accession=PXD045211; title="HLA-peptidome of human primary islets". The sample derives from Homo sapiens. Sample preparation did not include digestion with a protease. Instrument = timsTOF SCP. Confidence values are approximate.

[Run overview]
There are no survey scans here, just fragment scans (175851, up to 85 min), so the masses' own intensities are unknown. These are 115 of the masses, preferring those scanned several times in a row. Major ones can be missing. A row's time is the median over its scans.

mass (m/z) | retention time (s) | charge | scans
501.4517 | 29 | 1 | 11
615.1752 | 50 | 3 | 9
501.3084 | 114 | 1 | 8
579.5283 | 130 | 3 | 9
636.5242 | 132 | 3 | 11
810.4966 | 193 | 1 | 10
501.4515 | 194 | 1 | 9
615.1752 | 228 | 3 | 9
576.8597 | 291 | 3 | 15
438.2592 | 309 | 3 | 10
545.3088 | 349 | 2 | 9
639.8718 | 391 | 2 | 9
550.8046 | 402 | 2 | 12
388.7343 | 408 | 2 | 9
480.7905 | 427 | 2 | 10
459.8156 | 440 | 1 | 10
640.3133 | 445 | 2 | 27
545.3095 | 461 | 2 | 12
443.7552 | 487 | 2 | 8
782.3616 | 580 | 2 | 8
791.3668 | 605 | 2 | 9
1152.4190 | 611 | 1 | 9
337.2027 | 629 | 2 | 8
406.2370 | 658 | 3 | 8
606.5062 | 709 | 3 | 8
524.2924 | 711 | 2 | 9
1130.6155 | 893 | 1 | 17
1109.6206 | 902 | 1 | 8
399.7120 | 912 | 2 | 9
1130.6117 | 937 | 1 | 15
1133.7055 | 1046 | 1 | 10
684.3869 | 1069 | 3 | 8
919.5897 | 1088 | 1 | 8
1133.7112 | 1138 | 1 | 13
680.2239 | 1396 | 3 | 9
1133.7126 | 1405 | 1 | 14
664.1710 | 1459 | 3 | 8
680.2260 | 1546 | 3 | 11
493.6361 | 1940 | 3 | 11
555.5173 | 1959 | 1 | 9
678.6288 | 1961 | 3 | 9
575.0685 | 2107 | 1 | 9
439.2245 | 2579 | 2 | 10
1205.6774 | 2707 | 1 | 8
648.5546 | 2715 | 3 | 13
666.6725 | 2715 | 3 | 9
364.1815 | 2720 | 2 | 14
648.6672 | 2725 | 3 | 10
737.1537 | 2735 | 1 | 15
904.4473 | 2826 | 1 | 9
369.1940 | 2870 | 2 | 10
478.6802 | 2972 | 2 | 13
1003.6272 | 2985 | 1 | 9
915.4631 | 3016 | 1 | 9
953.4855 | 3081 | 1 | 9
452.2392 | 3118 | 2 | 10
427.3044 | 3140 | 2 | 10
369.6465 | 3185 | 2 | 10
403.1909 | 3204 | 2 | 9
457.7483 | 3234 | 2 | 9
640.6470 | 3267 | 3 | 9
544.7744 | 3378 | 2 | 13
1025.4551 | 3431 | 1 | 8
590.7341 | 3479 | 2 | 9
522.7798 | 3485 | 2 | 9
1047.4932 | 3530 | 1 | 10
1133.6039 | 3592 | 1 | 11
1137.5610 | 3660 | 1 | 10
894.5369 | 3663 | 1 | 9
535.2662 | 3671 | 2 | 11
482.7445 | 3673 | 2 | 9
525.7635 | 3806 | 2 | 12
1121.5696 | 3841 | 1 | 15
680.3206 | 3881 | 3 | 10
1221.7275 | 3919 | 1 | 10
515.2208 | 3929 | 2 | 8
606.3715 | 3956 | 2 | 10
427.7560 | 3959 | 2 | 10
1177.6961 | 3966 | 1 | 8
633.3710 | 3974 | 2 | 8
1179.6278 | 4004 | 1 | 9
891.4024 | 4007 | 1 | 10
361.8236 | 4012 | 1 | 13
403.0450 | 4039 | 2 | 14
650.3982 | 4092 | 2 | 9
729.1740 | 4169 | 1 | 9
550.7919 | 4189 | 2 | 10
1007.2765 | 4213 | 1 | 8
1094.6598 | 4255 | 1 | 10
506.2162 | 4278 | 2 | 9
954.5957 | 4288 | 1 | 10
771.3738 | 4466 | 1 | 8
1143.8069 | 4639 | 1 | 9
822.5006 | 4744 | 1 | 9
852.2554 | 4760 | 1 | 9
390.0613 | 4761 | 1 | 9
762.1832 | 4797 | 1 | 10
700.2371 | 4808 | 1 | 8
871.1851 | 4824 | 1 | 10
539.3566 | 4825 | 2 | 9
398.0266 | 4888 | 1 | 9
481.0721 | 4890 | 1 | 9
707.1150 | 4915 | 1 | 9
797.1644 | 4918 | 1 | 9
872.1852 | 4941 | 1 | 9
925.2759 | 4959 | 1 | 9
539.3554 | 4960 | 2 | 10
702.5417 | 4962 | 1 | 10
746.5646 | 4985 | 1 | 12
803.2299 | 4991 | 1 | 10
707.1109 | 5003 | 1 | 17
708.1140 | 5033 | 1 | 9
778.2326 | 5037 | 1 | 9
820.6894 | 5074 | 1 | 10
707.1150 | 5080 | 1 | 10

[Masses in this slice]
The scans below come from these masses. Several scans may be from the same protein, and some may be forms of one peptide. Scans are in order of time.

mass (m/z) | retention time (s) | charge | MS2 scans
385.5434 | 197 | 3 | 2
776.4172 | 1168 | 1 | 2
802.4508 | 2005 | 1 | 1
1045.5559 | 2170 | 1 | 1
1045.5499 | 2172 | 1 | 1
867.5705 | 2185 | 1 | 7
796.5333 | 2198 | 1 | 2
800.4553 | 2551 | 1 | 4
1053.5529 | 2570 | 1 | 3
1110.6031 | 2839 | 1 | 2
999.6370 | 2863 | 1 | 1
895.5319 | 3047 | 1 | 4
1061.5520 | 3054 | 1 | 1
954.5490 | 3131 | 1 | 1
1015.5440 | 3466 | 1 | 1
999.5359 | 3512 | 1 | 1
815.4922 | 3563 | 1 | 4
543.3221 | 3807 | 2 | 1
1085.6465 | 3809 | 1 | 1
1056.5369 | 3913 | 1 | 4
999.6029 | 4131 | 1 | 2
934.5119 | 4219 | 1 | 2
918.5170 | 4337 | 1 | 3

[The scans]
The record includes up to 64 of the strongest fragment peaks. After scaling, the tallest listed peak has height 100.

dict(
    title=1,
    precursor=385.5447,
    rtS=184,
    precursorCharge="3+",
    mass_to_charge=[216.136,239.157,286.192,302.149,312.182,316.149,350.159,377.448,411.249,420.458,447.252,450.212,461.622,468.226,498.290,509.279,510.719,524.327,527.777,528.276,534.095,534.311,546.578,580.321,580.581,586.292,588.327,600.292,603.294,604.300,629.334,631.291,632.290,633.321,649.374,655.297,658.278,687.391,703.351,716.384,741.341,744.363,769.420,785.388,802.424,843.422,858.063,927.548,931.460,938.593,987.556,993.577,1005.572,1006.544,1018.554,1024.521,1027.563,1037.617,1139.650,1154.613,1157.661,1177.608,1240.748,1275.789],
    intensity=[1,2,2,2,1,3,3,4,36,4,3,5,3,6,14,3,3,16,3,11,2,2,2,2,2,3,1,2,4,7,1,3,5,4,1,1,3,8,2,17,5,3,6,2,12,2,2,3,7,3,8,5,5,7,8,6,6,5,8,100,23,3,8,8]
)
Putative IDs:
1. HSKDYIHRV (0.99)
From: Probable ATP-dependent RNA helicase DDX47 (DDX47, Q9H0S4)
Peak labels: 411.249 = y3 | 524.327 = y4 | 687.391 = y5 | 802.424 = y6 | 509.279 = y8(2+) | 468.226 = b4 | 631.291 = b5 | 316.149 = b5(2+) | 744.363 = b6 | 785.388 = y6-17 | 450.212 = b4-18 | 603.294 = a5 | 716.384 = a6 | 1154.613 = p

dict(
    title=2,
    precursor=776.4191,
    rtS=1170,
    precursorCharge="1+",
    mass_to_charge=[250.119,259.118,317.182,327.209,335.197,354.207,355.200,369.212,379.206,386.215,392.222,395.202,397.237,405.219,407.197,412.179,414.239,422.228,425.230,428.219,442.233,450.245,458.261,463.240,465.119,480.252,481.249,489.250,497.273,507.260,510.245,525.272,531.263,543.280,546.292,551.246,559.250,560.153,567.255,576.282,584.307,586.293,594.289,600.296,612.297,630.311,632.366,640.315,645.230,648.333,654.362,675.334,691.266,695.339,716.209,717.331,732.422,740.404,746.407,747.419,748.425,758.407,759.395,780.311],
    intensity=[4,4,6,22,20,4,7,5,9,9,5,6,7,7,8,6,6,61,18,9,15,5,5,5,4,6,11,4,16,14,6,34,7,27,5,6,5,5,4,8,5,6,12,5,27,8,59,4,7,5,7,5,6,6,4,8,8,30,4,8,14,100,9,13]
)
Putative IDs:
1. SGPISTSK (0.99)
From: Cytospin-A (SPECC1L, Q69YQ0)
Peak labels: 335.197 = y3 | 422.228 = y4 | 632.366 = y6 | 355.200 = b4 | 442.233 = b5 | 543.280 = b6 | 630.311 = b7 | 317.182 = y3-18 | 525.272 = b6-18 | 612.297 = b7-18 | 327.209 = a4 | 414.239 = a5 | 758.407 = p-18 | 759.395 = p-17

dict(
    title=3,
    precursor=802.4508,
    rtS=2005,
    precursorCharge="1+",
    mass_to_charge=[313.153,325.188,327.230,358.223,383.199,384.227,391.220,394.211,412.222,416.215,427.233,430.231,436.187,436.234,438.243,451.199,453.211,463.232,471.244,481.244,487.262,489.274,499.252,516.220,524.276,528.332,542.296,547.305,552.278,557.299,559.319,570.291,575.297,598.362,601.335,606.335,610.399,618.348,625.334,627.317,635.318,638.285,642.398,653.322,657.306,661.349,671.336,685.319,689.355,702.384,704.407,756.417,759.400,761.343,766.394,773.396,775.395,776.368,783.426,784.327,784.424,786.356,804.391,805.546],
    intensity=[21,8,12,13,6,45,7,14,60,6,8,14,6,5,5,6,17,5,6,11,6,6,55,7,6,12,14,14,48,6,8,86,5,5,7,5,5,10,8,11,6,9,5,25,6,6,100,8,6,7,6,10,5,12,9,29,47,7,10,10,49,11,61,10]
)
Putative IDs:
1. SPAGVSATL (0.90)
From: Glutaminase kidney isoform, mitochondrial (GLS, O94925)
Peak labels: 391.220 = y4 | 547.305 = y6 | 618.348 = y7 | 313.153 = b4 | 412.222 = b5 | 499.252 = b6 | 570.291 = b7 | 671.336 = b8 | 394.211 = b5-18 | 481.244 = b6-18 | 552.278 = b7-18 | 653.322 = b8-18 | 384.227 = a5 | 542.296 = a7 | 784.424 = p-18 | 325.188 = int PAGV

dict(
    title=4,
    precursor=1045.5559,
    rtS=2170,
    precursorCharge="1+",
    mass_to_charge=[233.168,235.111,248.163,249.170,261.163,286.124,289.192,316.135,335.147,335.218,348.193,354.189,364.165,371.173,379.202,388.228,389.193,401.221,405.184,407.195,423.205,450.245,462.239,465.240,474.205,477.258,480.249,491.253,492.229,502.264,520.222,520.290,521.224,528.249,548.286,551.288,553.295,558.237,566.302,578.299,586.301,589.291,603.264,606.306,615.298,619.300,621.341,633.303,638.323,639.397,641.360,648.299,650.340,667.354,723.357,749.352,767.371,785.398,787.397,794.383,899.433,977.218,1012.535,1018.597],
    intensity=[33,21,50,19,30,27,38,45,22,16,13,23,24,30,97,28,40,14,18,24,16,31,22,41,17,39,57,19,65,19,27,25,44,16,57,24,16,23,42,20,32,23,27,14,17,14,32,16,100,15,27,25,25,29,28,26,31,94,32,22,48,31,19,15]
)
Putative IDs:
1. FLFSATMTK (0.99)
From: Probable ATP-dependent RNA helicase DDX47 (DDX47, Q9H0S4)
Peak labels: 248.163 = y2 | 379.202 = y3 | 480.249 = y4 | 551.288 = y5 | 638.323 = y6 | 785.398 = y7 | 261.163 = b2 | 566.302 = b5 | 667.354 = b6 | 899.433 = b8 | 462.239 = y4-18 | 767.371 = y7-18 | 477.258 = b4-18 | 548.286 = b5-18 | 233.168 = a2 | 348.193 = int LFS | 405.184 = int ATMT | 407.195 = int FSAT | 249.170 = y2 iso1

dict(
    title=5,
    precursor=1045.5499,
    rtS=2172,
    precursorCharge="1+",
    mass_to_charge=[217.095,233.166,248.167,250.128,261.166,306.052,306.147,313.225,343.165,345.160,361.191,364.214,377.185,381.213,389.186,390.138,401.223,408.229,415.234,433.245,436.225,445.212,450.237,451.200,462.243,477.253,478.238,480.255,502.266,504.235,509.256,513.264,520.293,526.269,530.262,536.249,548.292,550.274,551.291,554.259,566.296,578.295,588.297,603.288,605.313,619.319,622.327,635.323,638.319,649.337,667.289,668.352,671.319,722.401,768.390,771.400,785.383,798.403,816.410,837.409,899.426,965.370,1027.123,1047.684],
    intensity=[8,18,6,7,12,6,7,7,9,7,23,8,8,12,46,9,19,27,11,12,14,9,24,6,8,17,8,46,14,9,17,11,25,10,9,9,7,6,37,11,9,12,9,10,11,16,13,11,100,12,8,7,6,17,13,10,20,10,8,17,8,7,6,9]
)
The same precursor as scan 4 and at about the same time. Recurring here: scan 4's b2, b5, b8, y2, y4, y5, y6 and y7.
Putative IDs:
1. FLFSATMTK (0.99)
From: Probable ATP-dependent RNA helicase DDX47 (DDX47, Q9H0S4)
Peak labels: 248.167 = y2 | 480.255 = y4 | 551.291 = y5 | 638.319 = y6 | 785.383 = y7 | 261.166 = b2 | 408.229 = b3 | 566.296 = b5 | 798.403 = b7 | 899.426 = b8 | 361.191 = y3-18 | 462.243 = y4-18 | 768.390 = y7-17 | 477.253 = b4-18 | 548.292 = b5-18 | 649.337 = b6-18 | 233.166 = a2 | 306.147 = int FSA

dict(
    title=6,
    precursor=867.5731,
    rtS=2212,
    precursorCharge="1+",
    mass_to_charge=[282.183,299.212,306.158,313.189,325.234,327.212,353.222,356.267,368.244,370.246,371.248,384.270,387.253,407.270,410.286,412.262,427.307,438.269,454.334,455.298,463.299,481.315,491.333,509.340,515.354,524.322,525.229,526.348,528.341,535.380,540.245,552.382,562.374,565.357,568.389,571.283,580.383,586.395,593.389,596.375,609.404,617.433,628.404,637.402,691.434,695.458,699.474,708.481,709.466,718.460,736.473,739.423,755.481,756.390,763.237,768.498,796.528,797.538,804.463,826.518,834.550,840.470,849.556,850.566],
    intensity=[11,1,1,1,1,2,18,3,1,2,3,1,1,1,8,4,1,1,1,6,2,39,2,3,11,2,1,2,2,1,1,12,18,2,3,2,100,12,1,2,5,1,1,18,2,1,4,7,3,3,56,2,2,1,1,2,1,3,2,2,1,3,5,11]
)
Putative IDs:
1. APIAKVGVL (0.99)
From: LIM domain and actin-binding protein 1 (LIMA1, Q9UHB6)
Peak labels: 387.253 = y4 | 515.354 = y5 | 586.395 = y6 | 699.474 = y7 | 796.528 = y8 | 282.183 = b3 | 353.222 = b4 | 481.315 = b5 | 580.383 = b6 | 637.402 = b7 | 736.473 = b8 | 463.299 = b5-18 | 562.374 = b6-18 | 718.460 = b8-18 | 552.382 = a6 | 609.404 = a7 | 708.481 = a8 | 849.556 = p-18 | 299.212 = int AKV | 509.340 = int PIAKV

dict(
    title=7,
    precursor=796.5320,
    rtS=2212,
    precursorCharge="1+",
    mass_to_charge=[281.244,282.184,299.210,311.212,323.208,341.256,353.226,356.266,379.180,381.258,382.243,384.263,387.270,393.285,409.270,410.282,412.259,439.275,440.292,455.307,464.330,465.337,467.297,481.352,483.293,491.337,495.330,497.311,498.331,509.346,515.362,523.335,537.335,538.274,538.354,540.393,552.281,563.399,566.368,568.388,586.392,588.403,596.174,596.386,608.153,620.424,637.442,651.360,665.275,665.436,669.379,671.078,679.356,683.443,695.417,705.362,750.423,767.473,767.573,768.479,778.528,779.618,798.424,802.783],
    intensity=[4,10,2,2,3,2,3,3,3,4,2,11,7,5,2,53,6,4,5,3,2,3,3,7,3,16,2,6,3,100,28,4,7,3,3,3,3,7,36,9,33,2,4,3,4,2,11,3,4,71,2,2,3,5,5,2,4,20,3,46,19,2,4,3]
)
Compared with scan 6, the neutral mass is about 71.04 Da lighter. The peaks in common include that scan's y5 and y6. Shifted by that mass: that scan's b4 to 282.184 (b3 here), b5 to 410.282 (b4 here), b6 to 509.346 (b5 here), b7 to 566.368 (b6 here), b8 to 665.436 (b7 here).
Putative IDs:
1. PIAKVGVL (0.99)
From: LIM domain and actin-binding protein 1 (LIMA1, Q9UHB6)
Peak labels: 387.270 = y4 | 515.362 = y5 | 586.392 = y6 | 282.184 = b3 | 410.282 = b4 | 509.346 = b5 | 566.368 = b6 | 665.436 = b7 | 498.331 = y5-17 | 491.337 = b5-18 | 481.352 = a5 | 637.442 = a7 | 778.528 = p-18 | 299.210 = int AKV | 384.263 = int KVGV

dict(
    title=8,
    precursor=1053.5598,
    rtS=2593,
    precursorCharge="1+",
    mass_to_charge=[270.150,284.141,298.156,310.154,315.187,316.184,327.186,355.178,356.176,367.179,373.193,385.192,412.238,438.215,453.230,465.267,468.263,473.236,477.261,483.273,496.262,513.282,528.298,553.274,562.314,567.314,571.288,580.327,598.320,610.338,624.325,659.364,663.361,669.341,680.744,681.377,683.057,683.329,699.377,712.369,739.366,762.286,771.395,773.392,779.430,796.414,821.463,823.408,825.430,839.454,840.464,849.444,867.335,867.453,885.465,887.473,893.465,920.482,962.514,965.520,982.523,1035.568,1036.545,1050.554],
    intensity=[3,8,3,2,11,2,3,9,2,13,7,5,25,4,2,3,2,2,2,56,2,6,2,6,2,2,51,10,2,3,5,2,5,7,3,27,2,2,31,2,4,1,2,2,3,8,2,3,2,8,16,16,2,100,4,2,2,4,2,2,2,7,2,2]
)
Putative IDs:
1. APWKPTWPA (0.99)
From: Serine protease 23 (PRSS23, O95084)
Peak labels: 373.193 = y3 | 571.288 = y5 | 699.377 = y6 | 885.465 = y7 | 982.523 = y8 | 355.178 = b3 | 483.273 = b4 | 580.327 = b5 | 681.377 = b6 | 867.453 = b7 | 553.274 = y5-18 | 465.267 = b4-18 | 562.314 = b5-18 | 663.361 = b6-18 | 849.444 = b7-18 | 327.186 = a3 | 839.454 = a7 | 1036.545 = p-17 | 284.141 = int PW | 315.187 = int WK | 367.179 = int PTW-18 | 385.192 = int PTW | 412.238 = int PWK | 513.282 = int WKPT | 610.338 = int PWKPT | 796.414 = int PWKPTW | 356.176 = b3 iso1

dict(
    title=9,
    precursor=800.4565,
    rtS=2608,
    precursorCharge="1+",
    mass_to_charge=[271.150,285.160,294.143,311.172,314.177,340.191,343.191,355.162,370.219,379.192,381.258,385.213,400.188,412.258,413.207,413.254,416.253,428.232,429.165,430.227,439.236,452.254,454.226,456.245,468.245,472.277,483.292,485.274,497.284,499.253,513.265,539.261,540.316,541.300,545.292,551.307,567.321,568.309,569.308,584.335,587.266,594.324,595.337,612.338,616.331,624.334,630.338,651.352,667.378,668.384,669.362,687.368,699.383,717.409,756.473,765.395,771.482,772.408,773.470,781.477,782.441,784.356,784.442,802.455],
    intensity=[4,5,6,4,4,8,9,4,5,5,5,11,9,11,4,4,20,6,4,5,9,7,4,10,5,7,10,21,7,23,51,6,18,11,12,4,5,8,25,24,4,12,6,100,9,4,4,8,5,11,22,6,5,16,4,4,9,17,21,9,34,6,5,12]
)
Putative IDs:
1. ALAEAGVGL (0.80)
2. ALAEAGVAV (0.15)
More than one sequence is compatible with the scan.
From: Triokinase/FMN cyclase (TKFC, Q3LXA3), if the peptide is right
Peak labels for the first candidate: 416.253 = y5 | 545.292 = y6 | 616.331 = y7 | 385.213 = b4 | 456.245 = b5 | 513.265 = b6 | 612.338 = b7 | 669.362 = b8 | 594.324 = b7-18 | 651.352 = b8-18 | 485.274 = a6 | 584.335 = a7 | 782.441 = p-18 | 285.160 = int AGVG | 314.177 = int LAE | 595.337 = b7-18 iso1

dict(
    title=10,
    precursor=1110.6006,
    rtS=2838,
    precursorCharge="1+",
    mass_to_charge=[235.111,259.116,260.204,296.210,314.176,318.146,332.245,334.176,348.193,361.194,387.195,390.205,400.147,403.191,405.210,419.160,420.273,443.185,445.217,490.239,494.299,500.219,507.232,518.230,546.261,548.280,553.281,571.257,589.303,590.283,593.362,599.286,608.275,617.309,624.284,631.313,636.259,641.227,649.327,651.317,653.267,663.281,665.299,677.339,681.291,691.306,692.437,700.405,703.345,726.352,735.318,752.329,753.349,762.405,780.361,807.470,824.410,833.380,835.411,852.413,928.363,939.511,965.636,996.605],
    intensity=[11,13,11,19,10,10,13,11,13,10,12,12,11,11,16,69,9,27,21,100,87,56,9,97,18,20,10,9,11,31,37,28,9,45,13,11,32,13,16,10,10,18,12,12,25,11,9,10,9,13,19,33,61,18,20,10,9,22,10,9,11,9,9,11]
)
Putative IDs:
1. TAMDVVYALK (0.99)
From: Histone H4 (H4C1, P62805)
Peak labels: 494.299 = y4 | 593.362 = y5 | 692.437 = y6 | 807.470 = y7 | 419.160 = b4 | 518.230 = b5 | 617.309 = b6 | 780.361 = b7 | 500.219 = b5-18 | 599.286 = b6-18 | 833.380 = b8-18 | 490.239 = a5 | 589.303 = a6 | 314.176 = int DVV | 334.176 = int VYA | 348.193 = int YAL | 445.217 = int MDVV

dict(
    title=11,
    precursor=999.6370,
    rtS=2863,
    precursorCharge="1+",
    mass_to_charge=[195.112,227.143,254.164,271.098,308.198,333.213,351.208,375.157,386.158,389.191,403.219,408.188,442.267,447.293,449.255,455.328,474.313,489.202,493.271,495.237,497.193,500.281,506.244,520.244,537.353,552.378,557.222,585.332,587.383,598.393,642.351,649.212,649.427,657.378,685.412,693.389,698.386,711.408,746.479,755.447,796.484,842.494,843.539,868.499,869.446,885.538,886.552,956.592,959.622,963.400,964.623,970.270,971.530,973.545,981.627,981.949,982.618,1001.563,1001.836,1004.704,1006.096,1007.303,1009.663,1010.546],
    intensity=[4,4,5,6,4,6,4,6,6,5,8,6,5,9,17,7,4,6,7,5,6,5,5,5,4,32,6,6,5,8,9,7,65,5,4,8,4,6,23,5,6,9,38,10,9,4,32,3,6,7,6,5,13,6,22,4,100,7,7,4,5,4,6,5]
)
Putative IDs:
1. RPPPPPLLL (0.95)
From: Peptidyl-prolyl cis-trans isomerase FKBP9 (FKBP9, O95302)
Peak labels: 455.328 = y4 | 552.378 = y5 | 649.427 = y6 | 746.479 = y7 | 843.539 = y8 | 254.164 = b2 | 351.208 = b3 | 642.351 = b6 | 755.447 = b7 | 981.627 = p-18 | 982.618 = p-17 | 195.112 = int PP | 308.198 = int PPL

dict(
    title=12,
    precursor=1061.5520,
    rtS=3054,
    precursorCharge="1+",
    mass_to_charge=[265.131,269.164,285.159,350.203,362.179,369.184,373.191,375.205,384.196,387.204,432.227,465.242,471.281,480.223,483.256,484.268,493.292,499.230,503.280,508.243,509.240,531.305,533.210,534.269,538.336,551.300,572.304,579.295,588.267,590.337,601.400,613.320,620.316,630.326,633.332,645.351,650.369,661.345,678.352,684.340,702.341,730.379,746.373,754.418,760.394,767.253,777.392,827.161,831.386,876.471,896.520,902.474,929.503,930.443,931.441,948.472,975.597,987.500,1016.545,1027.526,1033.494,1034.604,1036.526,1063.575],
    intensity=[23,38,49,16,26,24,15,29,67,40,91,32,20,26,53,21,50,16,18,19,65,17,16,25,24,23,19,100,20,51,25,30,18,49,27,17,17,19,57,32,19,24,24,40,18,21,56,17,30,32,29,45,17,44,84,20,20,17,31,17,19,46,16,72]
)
Putative IDs:
1. GQVFFVDHI (0.99)
From: WW domain-containing oxidoreductase (WWOX, Q9NZC7)
Peak labels: 269.164 = y2 | 384.196 = y3 | 483.256 = y4 | 630.326 = y5 | 777.392 = y6 | 876.471 = y7 | 285.159 = b3 | 432.227 = b4 | 579.295 = b5 | 678.352 = b6 | 930.443 = b8 | 465.242 = y4-18 | 987.500 = y8-17 | 661.345 = b6-17 | 551.300 = a5 | 650.369 = a6 | 375.205 = int QVF | 499.230 = int FVDH | 509.240 = int FFVD | 484.268 = y4 iso1

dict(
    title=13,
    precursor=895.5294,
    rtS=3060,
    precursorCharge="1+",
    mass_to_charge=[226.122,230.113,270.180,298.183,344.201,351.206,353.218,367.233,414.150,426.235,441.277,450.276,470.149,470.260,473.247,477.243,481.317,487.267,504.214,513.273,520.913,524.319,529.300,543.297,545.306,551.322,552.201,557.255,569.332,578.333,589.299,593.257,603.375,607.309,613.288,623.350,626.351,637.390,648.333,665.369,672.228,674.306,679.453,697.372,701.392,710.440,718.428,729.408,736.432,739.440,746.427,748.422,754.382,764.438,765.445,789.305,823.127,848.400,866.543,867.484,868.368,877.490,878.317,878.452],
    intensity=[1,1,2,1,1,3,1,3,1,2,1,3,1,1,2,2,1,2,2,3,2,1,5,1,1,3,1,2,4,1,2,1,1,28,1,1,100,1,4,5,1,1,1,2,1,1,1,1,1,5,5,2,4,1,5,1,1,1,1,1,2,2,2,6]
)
Putative IDs:
1. GVIPPNSVL (0.99)
From: Peptidyl-prolyl cis-trans isomerase FKBP9 (FKBP9, O95302)
Peak labels: 529.300 = y5 | 626.351 = y6 | 739.440 = y7 | 270.180 = b3 | 367.233 = b4 | 578.333 = b6 | 665.369 = b7 | 764.438 = b8 | 648.333 = b7-17 | 746.427 = b8-18 | 736.432 = a8

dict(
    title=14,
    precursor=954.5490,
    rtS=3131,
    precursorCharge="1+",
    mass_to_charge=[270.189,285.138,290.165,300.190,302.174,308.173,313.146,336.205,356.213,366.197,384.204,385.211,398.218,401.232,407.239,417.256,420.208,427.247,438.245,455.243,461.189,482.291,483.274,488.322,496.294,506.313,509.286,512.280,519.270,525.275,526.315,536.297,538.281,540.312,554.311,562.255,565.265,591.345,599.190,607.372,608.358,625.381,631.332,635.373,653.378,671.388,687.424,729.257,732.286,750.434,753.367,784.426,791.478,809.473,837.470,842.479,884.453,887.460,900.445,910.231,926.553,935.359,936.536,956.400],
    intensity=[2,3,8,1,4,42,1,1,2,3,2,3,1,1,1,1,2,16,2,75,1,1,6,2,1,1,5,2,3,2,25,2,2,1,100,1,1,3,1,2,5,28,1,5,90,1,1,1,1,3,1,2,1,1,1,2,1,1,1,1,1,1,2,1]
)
Putative IDs:
1. GLHFVVPSV (0.99)
From: Transcription initiation factor TFIID subunit 2 (TAF2, Q6P1X5)
Peak labels: 302.174 = y3 | 784.426 = y7 | 308.173 = b3 | 455.243 = b4 | 554.311 = b5 | 653.378 = b6 | 750.434 = b7 | 837.470 = b8 | 482.291 = y5-18 | 536.297 = b5-18 | 635.373 = b6-18 | 427.247 = a4 | 526.315 = a5 | 625.381 = a6 | 809.473 = a8 | 936.536 = p-18 | 285.138 = int HF | 384.204 = int HFV | 398.218 = int LHF | 483.274 = int HFVV

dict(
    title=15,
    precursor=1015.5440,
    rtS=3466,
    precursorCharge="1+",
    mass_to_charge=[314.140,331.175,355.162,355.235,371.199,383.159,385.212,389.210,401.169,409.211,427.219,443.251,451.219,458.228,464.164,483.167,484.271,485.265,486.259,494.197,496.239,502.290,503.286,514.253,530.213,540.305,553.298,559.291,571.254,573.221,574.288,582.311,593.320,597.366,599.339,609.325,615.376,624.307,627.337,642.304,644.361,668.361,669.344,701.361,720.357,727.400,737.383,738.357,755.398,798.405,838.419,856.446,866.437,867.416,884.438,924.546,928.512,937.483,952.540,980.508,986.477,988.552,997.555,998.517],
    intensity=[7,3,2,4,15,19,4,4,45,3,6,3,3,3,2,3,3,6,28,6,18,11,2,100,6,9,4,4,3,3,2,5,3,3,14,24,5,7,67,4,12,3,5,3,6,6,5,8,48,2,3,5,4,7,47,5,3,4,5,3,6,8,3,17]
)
Putative IDs:
1. SPSEILQEL (0.98)
From: Glutaminase kidney isoform, mitochondrial (GLS, O94925)
Peak labels: 389.210 = y3 | 502.290 = y4 | 615.376 = y5 | 928.512 = y8 | 401.169 = b4 | 514.253 = b5 | 627.337 = b6 | 755.398 = b7 | 884.438 = b8 | 371.199 = y3-18 | 485.265 = y4-17 | 597.366 = y5-18 | 727.400 = y6-17 | 383.159 = b4-18 | 496.239 = b5-18 | 609.325 = b6-18 | 737.383 = b7-18 | 866.437 = b8-18 | 867.416 = b8-17 | 486.259 = a5 | 599.339 = a6 | 856.446 = a8 | 998.517 = p-17 | 314.140 = int PSE | 355.235 = int ILQ | 427.219 = int PSEI | 443.251 = int SEIL | 540.305 = int PSEIL | 668.361 = int PSEILQ | 503.286 = y4 iso1

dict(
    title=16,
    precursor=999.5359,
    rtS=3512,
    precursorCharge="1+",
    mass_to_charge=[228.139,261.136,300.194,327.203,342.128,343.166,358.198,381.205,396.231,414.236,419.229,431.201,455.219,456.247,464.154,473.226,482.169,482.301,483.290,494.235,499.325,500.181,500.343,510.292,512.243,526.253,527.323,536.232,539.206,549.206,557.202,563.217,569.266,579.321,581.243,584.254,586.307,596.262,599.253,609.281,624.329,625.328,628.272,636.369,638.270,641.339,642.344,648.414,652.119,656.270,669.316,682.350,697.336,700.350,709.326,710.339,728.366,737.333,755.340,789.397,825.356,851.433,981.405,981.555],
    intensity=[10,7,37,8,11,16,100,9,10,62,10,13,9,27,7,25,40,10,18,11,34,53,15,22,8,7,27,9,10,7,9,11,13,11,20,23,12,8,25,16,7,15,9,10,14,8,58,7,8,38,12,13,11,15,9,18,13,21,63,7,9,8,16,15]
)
Putative IDs:
1. SVINLDPEI (0.99)
From: B-cell lymphoma 6 protein (BCL6, P41182)
Peak labels: 358.198 = y3 | 473.226 = y4 | 586.307 = y5 | 700.350 = y6 | 300.194 = b3 | 414.236 = b4 | 527.323 = b5 | 642.344 = b6 | 455.219 = y4-18 | 682.350 = y6-18 | 396.231 = b4-18 | 510.292 = b5-17 | 624.329 = b6-18 | 625.328 = b6-17 | 851.433 = b8-17 | 499.325 = a5 | 327.203 = int VIN | 342.128 = int DPE | 343.166 = int NLD | 456.247 = int INLD

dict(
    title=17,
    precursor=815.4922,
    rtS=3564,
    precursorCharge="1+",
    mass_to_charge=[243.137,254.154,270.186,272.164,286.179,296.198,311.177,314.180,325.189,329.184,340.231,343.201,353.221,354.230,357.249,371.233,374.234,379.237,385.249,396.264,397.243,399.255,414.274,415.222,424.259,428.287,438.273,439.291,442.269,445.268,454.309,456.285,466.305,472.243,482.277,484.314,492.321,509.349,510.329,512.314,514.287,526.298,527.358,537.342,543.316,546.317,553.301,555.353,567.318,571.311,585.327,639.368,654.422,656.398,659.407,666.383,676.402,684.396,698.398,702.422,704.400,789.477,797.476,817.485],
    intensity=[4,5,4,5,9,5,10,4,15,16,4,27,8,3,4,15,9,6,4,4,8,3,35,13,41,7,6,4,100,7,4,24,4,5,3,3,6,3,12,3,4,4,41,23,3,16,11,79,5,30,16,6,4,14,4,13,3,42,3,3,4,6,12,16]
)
Putative IDs:
1. VGITAIEL (0.85)
2. LEKALEL (0.10)
More than one sequence is compatible with the scan.
From: Mitogen-activated protein kinase kinase kinase kinase 3 (MAP4K3, Q8IVH8) (or a close relative)
Peak labels for the first candidate: 374.234 = y3 | 445.268 = y4 | 546.317 = y5 | 659.407 = y6 | 270.186 = b3 | 371.233 = b4 | 442.269 = b5 | 555.353 = b6 | 684.396 = b7 | 243.137 = y2-18 | 353.221 = b4-18 | 424.259 = b5-18 | 537.342 = b6-18 | 666.383 = b7-18 | 414.274 = a5 | 527.358 = a6 | 656.398 = a7 | 797.476 = p-18 | 254.154 = int GIT-18 | 272.164 = int GIT | 286.179 = int ITA | 343.201 = int GITA | 415.222 = int TAIE | 354.230 = b4-18 iso1

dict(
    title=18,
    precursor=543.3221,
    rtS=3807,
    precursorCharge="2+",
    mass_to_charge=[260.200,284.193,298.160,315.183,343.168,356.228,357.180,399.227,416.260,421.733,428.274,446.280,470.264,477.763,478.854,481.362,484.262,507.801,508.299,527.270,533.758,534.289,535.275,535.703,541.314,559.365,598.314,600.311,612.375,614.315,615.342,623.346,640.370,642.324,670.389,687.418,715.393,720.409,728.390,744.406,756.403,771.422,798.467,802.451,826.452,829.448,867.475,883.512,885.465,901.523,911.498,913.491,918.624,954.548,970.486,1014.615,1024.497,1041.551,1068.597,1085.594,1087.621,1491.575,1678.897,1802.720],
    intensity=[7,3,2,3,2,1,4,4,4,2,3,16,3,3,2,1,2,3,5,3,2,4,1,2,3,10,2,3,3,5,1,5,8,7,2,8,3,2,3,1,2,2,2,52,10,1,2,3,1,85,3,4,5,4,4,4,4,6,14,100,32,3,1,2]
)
Putative IDs:
1. ALVDQLWKL (0.99)
From: Transcription initiation factor TFIID subunit 2 (TAF2, Q6P1X5)
Peak labels: 260.200 = y2 | 446.280 = y3 | 559.365 = y4 | 687.418 = y5 | 802.451 = y6 | 901.523 = y7 | 1014.615 = y8 | 507.801 = y8(2+) | 399.227 = b4 | 640.370 = b6 | 826.452 = b7 | 954.548 = b8 | 428.274 = y3-18 | 670.389 = y5-17 | 883.512 = y7-18 | 623.346 = b6-17 | 612.375 = a6 | 798.467 = a7 | 315.183 = int WK | 343.168 = int VDQ | 357.180 = int DQL

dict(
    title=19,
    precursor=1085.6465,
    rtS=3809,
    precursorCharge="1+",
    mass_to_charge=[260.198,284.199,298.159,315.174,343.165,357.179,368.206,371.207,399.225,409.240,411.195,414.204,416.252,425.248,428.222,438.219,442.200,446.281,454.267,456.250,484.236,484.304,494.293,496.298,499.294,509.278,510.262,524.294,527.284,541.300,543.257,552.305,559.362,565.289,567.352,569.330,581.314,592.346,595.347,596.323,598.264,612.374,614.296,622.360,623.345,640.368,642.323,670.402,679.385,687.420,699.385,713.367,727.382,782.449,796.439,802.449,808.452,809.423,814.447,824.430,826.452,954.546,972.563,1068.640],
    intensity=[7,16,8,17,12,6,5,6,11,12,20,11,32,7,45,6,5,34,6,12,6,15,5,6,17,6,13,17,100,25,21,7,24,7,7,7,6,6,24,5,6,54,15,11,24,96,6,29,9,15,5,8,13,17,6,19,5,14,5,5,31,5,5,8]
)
Same neutral mass as scan 18, at another charge and at about the same time. Shared peaks include scan 18's b6, b7, b8, y2, y3, y4, y5 and y6.
Putative IDs:
1. ALVDQLWKL (0.99)
From: Transcription initiation factor TFIID subunit 2 (TAF2, Q6P1X5)
Peak labels: 260.198 = y2 | 446.281 = y3 | 559.362 = y4 | 687.420 = y5 | 802.449 = y6 | 284.199 = b3 | 399.225 = b4 | 527.284 = b5 | 640.368 = b6 | 826.452 = b7 | 954.546 = b8 | 670.402 = y5-17 | 509.278 = b5-18 | 510.262 = b5-17 | 622.360 = b6-18 | 623.345 = b6-17 | 809.423 = b7-17 | 499.294 = a5 | 612.374 = a6 | 343.165 = int VDQ | 357.179 = int DQL | 456.250 = int LVDQ | 543.257 = int DQLW

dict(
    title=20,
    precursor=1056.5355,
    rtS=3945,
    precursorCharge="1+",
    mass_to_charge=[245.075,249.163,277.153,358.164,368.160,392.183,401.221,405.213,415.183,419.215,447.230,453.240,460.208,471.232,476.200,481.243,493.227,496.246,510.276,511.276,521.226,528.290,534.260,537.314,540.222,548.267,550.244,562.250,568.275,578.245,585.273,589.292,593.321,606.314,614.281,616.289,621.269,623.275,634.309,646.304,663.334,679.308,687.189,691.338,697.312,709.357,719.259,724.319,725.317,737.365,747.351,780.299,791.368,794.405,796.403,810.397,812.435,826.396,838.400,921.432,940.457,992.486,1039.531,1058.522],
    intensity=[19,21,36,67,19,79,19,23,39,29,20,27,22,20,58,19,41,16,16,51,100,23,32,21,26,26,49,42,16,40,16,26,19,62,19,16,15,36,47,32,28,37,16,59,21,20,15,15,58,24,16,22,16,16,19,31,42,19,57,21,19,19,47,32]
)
Putative IDs:
1. YLDELGFTV (0.99)
From: 17-beta-hydroxysteroid dehydrogenase type 2 (HSD17B2, P37059)
Peak labels: 277.153 = b2 | 392.183 = b3 | 521.226 = b4 | 634.309 = b5 | 691.338 = b6 | 838.400 = b7 | 405.213 = y4-18 | 921.432 = b8-18 | 249.163 = a2 | 493.227 = a4 | 606.314 = a5 | 663.334 = a6 | 810.397 = a7 | 358.164 = int LDE | 415.183 = int DELG | 447.230 = int ELGF

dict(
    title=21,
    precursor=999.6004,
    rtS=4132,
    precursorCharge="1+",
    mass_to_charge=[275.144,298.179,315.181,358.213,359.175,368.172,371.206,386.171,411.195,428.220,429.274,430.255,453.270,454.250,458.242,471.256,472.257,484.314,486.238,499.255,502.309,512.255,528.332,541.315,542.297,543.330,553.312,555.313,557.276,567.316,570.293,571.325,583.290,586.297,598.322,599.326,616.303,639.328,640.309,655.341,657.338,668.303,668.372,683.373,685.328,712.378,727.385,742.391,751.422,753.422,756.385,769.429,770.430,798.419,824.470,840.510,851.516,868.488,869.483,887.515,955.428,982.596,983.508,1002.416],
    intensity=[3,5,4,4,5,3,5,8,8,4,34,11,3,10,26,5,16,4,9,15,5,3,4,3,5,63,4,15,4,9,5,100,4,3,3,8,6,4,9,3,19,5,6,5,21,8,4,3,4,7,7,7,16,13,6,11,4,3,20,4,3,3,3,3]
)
Putative IDs:
1. LPFGGVPTVL (0.99)
From: Mechanosensitive cation channel TMEM63B (TMEM63B, Q5T3F8)
Peak labels: 429.274 = y4 | 528.332 = y5 | 358.213 = b3 | 472.257 = b5 | 571.325 = b6 | 668.372 = b7 | 769.429 = b8 | 868.488 = b9 | 454.250 = b5-18 | 553.312 = b6-18 | 751.422 = b8-18 | 543.330 = a6 | 840.510 = a9 | 298.179 = int VPT | 359.175 = int PFGG | 458.242 = int PFGGV

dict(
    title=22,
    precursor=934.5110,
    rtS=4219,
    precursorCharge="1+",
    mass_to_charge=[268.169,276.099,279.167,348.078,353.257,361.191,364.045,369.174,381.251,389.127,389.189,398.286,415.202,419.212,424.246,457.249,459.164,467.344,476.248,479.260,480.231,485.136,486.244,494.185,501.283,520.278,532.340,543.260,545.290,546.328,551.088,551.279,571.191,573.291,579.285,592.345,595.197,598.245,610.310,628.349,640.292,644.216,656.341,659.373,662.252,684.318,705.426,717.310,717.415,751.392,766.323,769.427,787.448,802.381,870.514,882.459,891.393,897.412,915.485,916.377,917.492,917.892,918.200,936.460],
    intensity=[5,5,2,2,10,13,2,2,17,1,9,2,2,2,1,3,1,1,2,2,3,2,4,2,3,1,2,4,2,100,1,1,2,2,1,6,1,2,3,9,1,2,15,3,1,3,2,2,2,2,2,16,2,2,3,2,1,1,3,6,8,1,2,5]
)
Putative IDs:
1. M(+15.99)AGIPGLLF (0.99)
From: Serine protease 23 (PRSS23, O95084)
Peak labels: 279.167 = y2 | 546.328 = y5 | 787.448 = y8 | 276.099 = b3 | 389.189 = b4 | 486.244 = b5 | 543.260 = b6 | 656.341 = b7 | 769.427 = b8 | 479.260 = b6-64 | 592.345 = b7-64 | 705.426 = b8-64 | 751.392 = b8-18 | 361.191 = a4 | 628.349 = a7 | 870.514 = p-64 | 917.492 = p-17 | 268.169 = int GIP | 381.251 = int IPGL

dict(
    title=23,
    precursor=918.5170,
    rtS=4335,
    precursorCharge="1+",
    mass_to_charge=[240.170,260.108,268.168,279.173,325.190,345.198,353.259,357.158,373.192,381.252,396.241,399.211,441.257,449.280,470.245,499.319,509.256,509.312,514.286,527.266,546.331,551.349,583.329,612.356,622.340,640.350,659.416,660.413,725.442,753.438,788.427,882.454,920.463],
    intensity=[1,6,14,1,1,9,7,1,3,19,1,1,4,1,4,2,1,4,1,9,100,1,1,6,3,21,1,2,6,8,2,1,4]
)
Against scan 22, this peptide measures about 15.99 Da lighter. Shared peaks include scan 22's y2 and y5. Shifted by that mass: scan 22's b3 to 260.108, b4 to 373.192, b5 to 470.245, b6 to 527.266, b7 to 640.350.
Putative IDs:
1. MAGIPGLLF (0.99)
From: Serine protease 23 (PRSS23, O95084)
Peak labels: 279.173 = y2 | 449.280 = y4 | 546.331 = y5 | 659.416 = y6 | 260.108 = b3 | 373.192 = b4 | 470.245 = b5 | 527.266 = b6 | 640.350 = b7 | 753.438 = b8 | 509.256 = b6-18 | 622.340 = b7-18 | 345.198 = a4 | 612.356 = a7 | 725.442 = a8 | 268.168 = int GIP | 325.190 = int GIPG | 381.252 = int IPGL

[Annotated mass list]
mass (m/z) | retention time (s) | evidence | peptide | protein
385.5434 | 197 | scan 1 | HSKDYIHRV | DDX47
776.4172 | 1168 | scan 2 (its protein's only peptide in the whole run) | SGPISTSK | SPECC1L (rests on one peptide)
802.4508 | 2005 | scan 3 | SPAGVSATL | GLS
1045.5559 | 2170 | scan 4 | FLFSATMTK | DDX47
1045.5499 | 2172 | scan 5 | FLFSATMTK | DDX47
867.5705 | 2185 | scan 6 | APIAKVGVL | LIMA1
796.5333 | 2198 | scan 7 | PIAKVGVL | LIMA1
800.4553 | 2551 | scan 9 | ALAEAGVGL (uncertain) | TKFC, if the peptide is right
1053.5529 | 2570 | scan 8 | APWKPTWPA | PRSS23
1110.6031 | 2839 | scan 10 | TAMDVVYALK | H4C1
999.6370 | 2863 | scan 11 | RPPPPPLLL | FKBP9
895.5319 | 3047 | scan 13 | GVIPPNSVL | FKBP9
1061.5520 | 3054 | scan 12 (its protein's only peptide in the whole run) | GQVFFVDHI | WWOX (rests on one peptide)
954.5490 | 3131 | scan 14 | GLHFVVPSV | TAF2
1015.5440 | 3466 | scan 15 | SPSEILQEL | GLS
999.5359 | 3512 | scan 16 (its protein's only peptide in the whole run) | SVINLDPEI | BCL6 (rests on one peptide)
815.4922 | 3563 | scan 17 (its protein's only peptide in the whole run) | VGITAIEL | MAP4K3 (or a close relative) (rests on one peptide)
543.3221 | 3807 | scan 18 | ALVDQLWKL | TAF2
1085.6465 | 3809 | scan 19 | ALVDQLWKL | TAF2
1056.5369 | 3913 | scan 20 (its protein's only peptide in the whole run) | YLDELGFTV | HSD17B2 (rests on one peptide)
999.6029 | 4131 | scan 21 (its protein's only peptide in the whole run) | LPFGGVPTVL | TMEM63B (rests on one peptide)
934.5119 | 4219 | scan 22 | M(+15.99)AGIPGLLF | PRSS23
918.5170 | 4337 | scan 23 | MAGIPGLLF | PRSS23

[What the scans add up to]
- Scans 1, 4 and 5: 2 peptides of Probable ATP-dependent RNA helicase DDX47 (DDX47, Q9H0S4). These scans cover residues 202-210 and 343-351 of its 455 residues.
- Scans 3 and 15: 2 peptides of Glutaminase kidney isoform, mitochondrial (GLS, O94925). These scans cover residues 17-25 and 75-83 of its 669 residues.
- Scans 6 and 7: 2 peptides of LIM domain and actin-binding protein 1 (LIMA1, Q9UHB6). These scans cover residues 496-504 of its 759 residues.
- Scans 8, 22 and 23: 2 peptides of Serine protease 23 (PRSS23, O95084). These scans cover residues 1-9 and 26-34 of its 383 residues.
- Scans 11 and 13: 2 peptides of Peptidyl-prolyl cis-trans isomerase FKBP9 (FKBP9, O95302). These scans cover residues 7-15 and 124-132 of its 570 residues.
- Scans 14, 18 and 19: 2 peptides of Transcription initiation factor TFIID subunit 2 (TAF2, Q6P1X5). These scans cover residues 158-166 and 948-956 of its 1199 residues.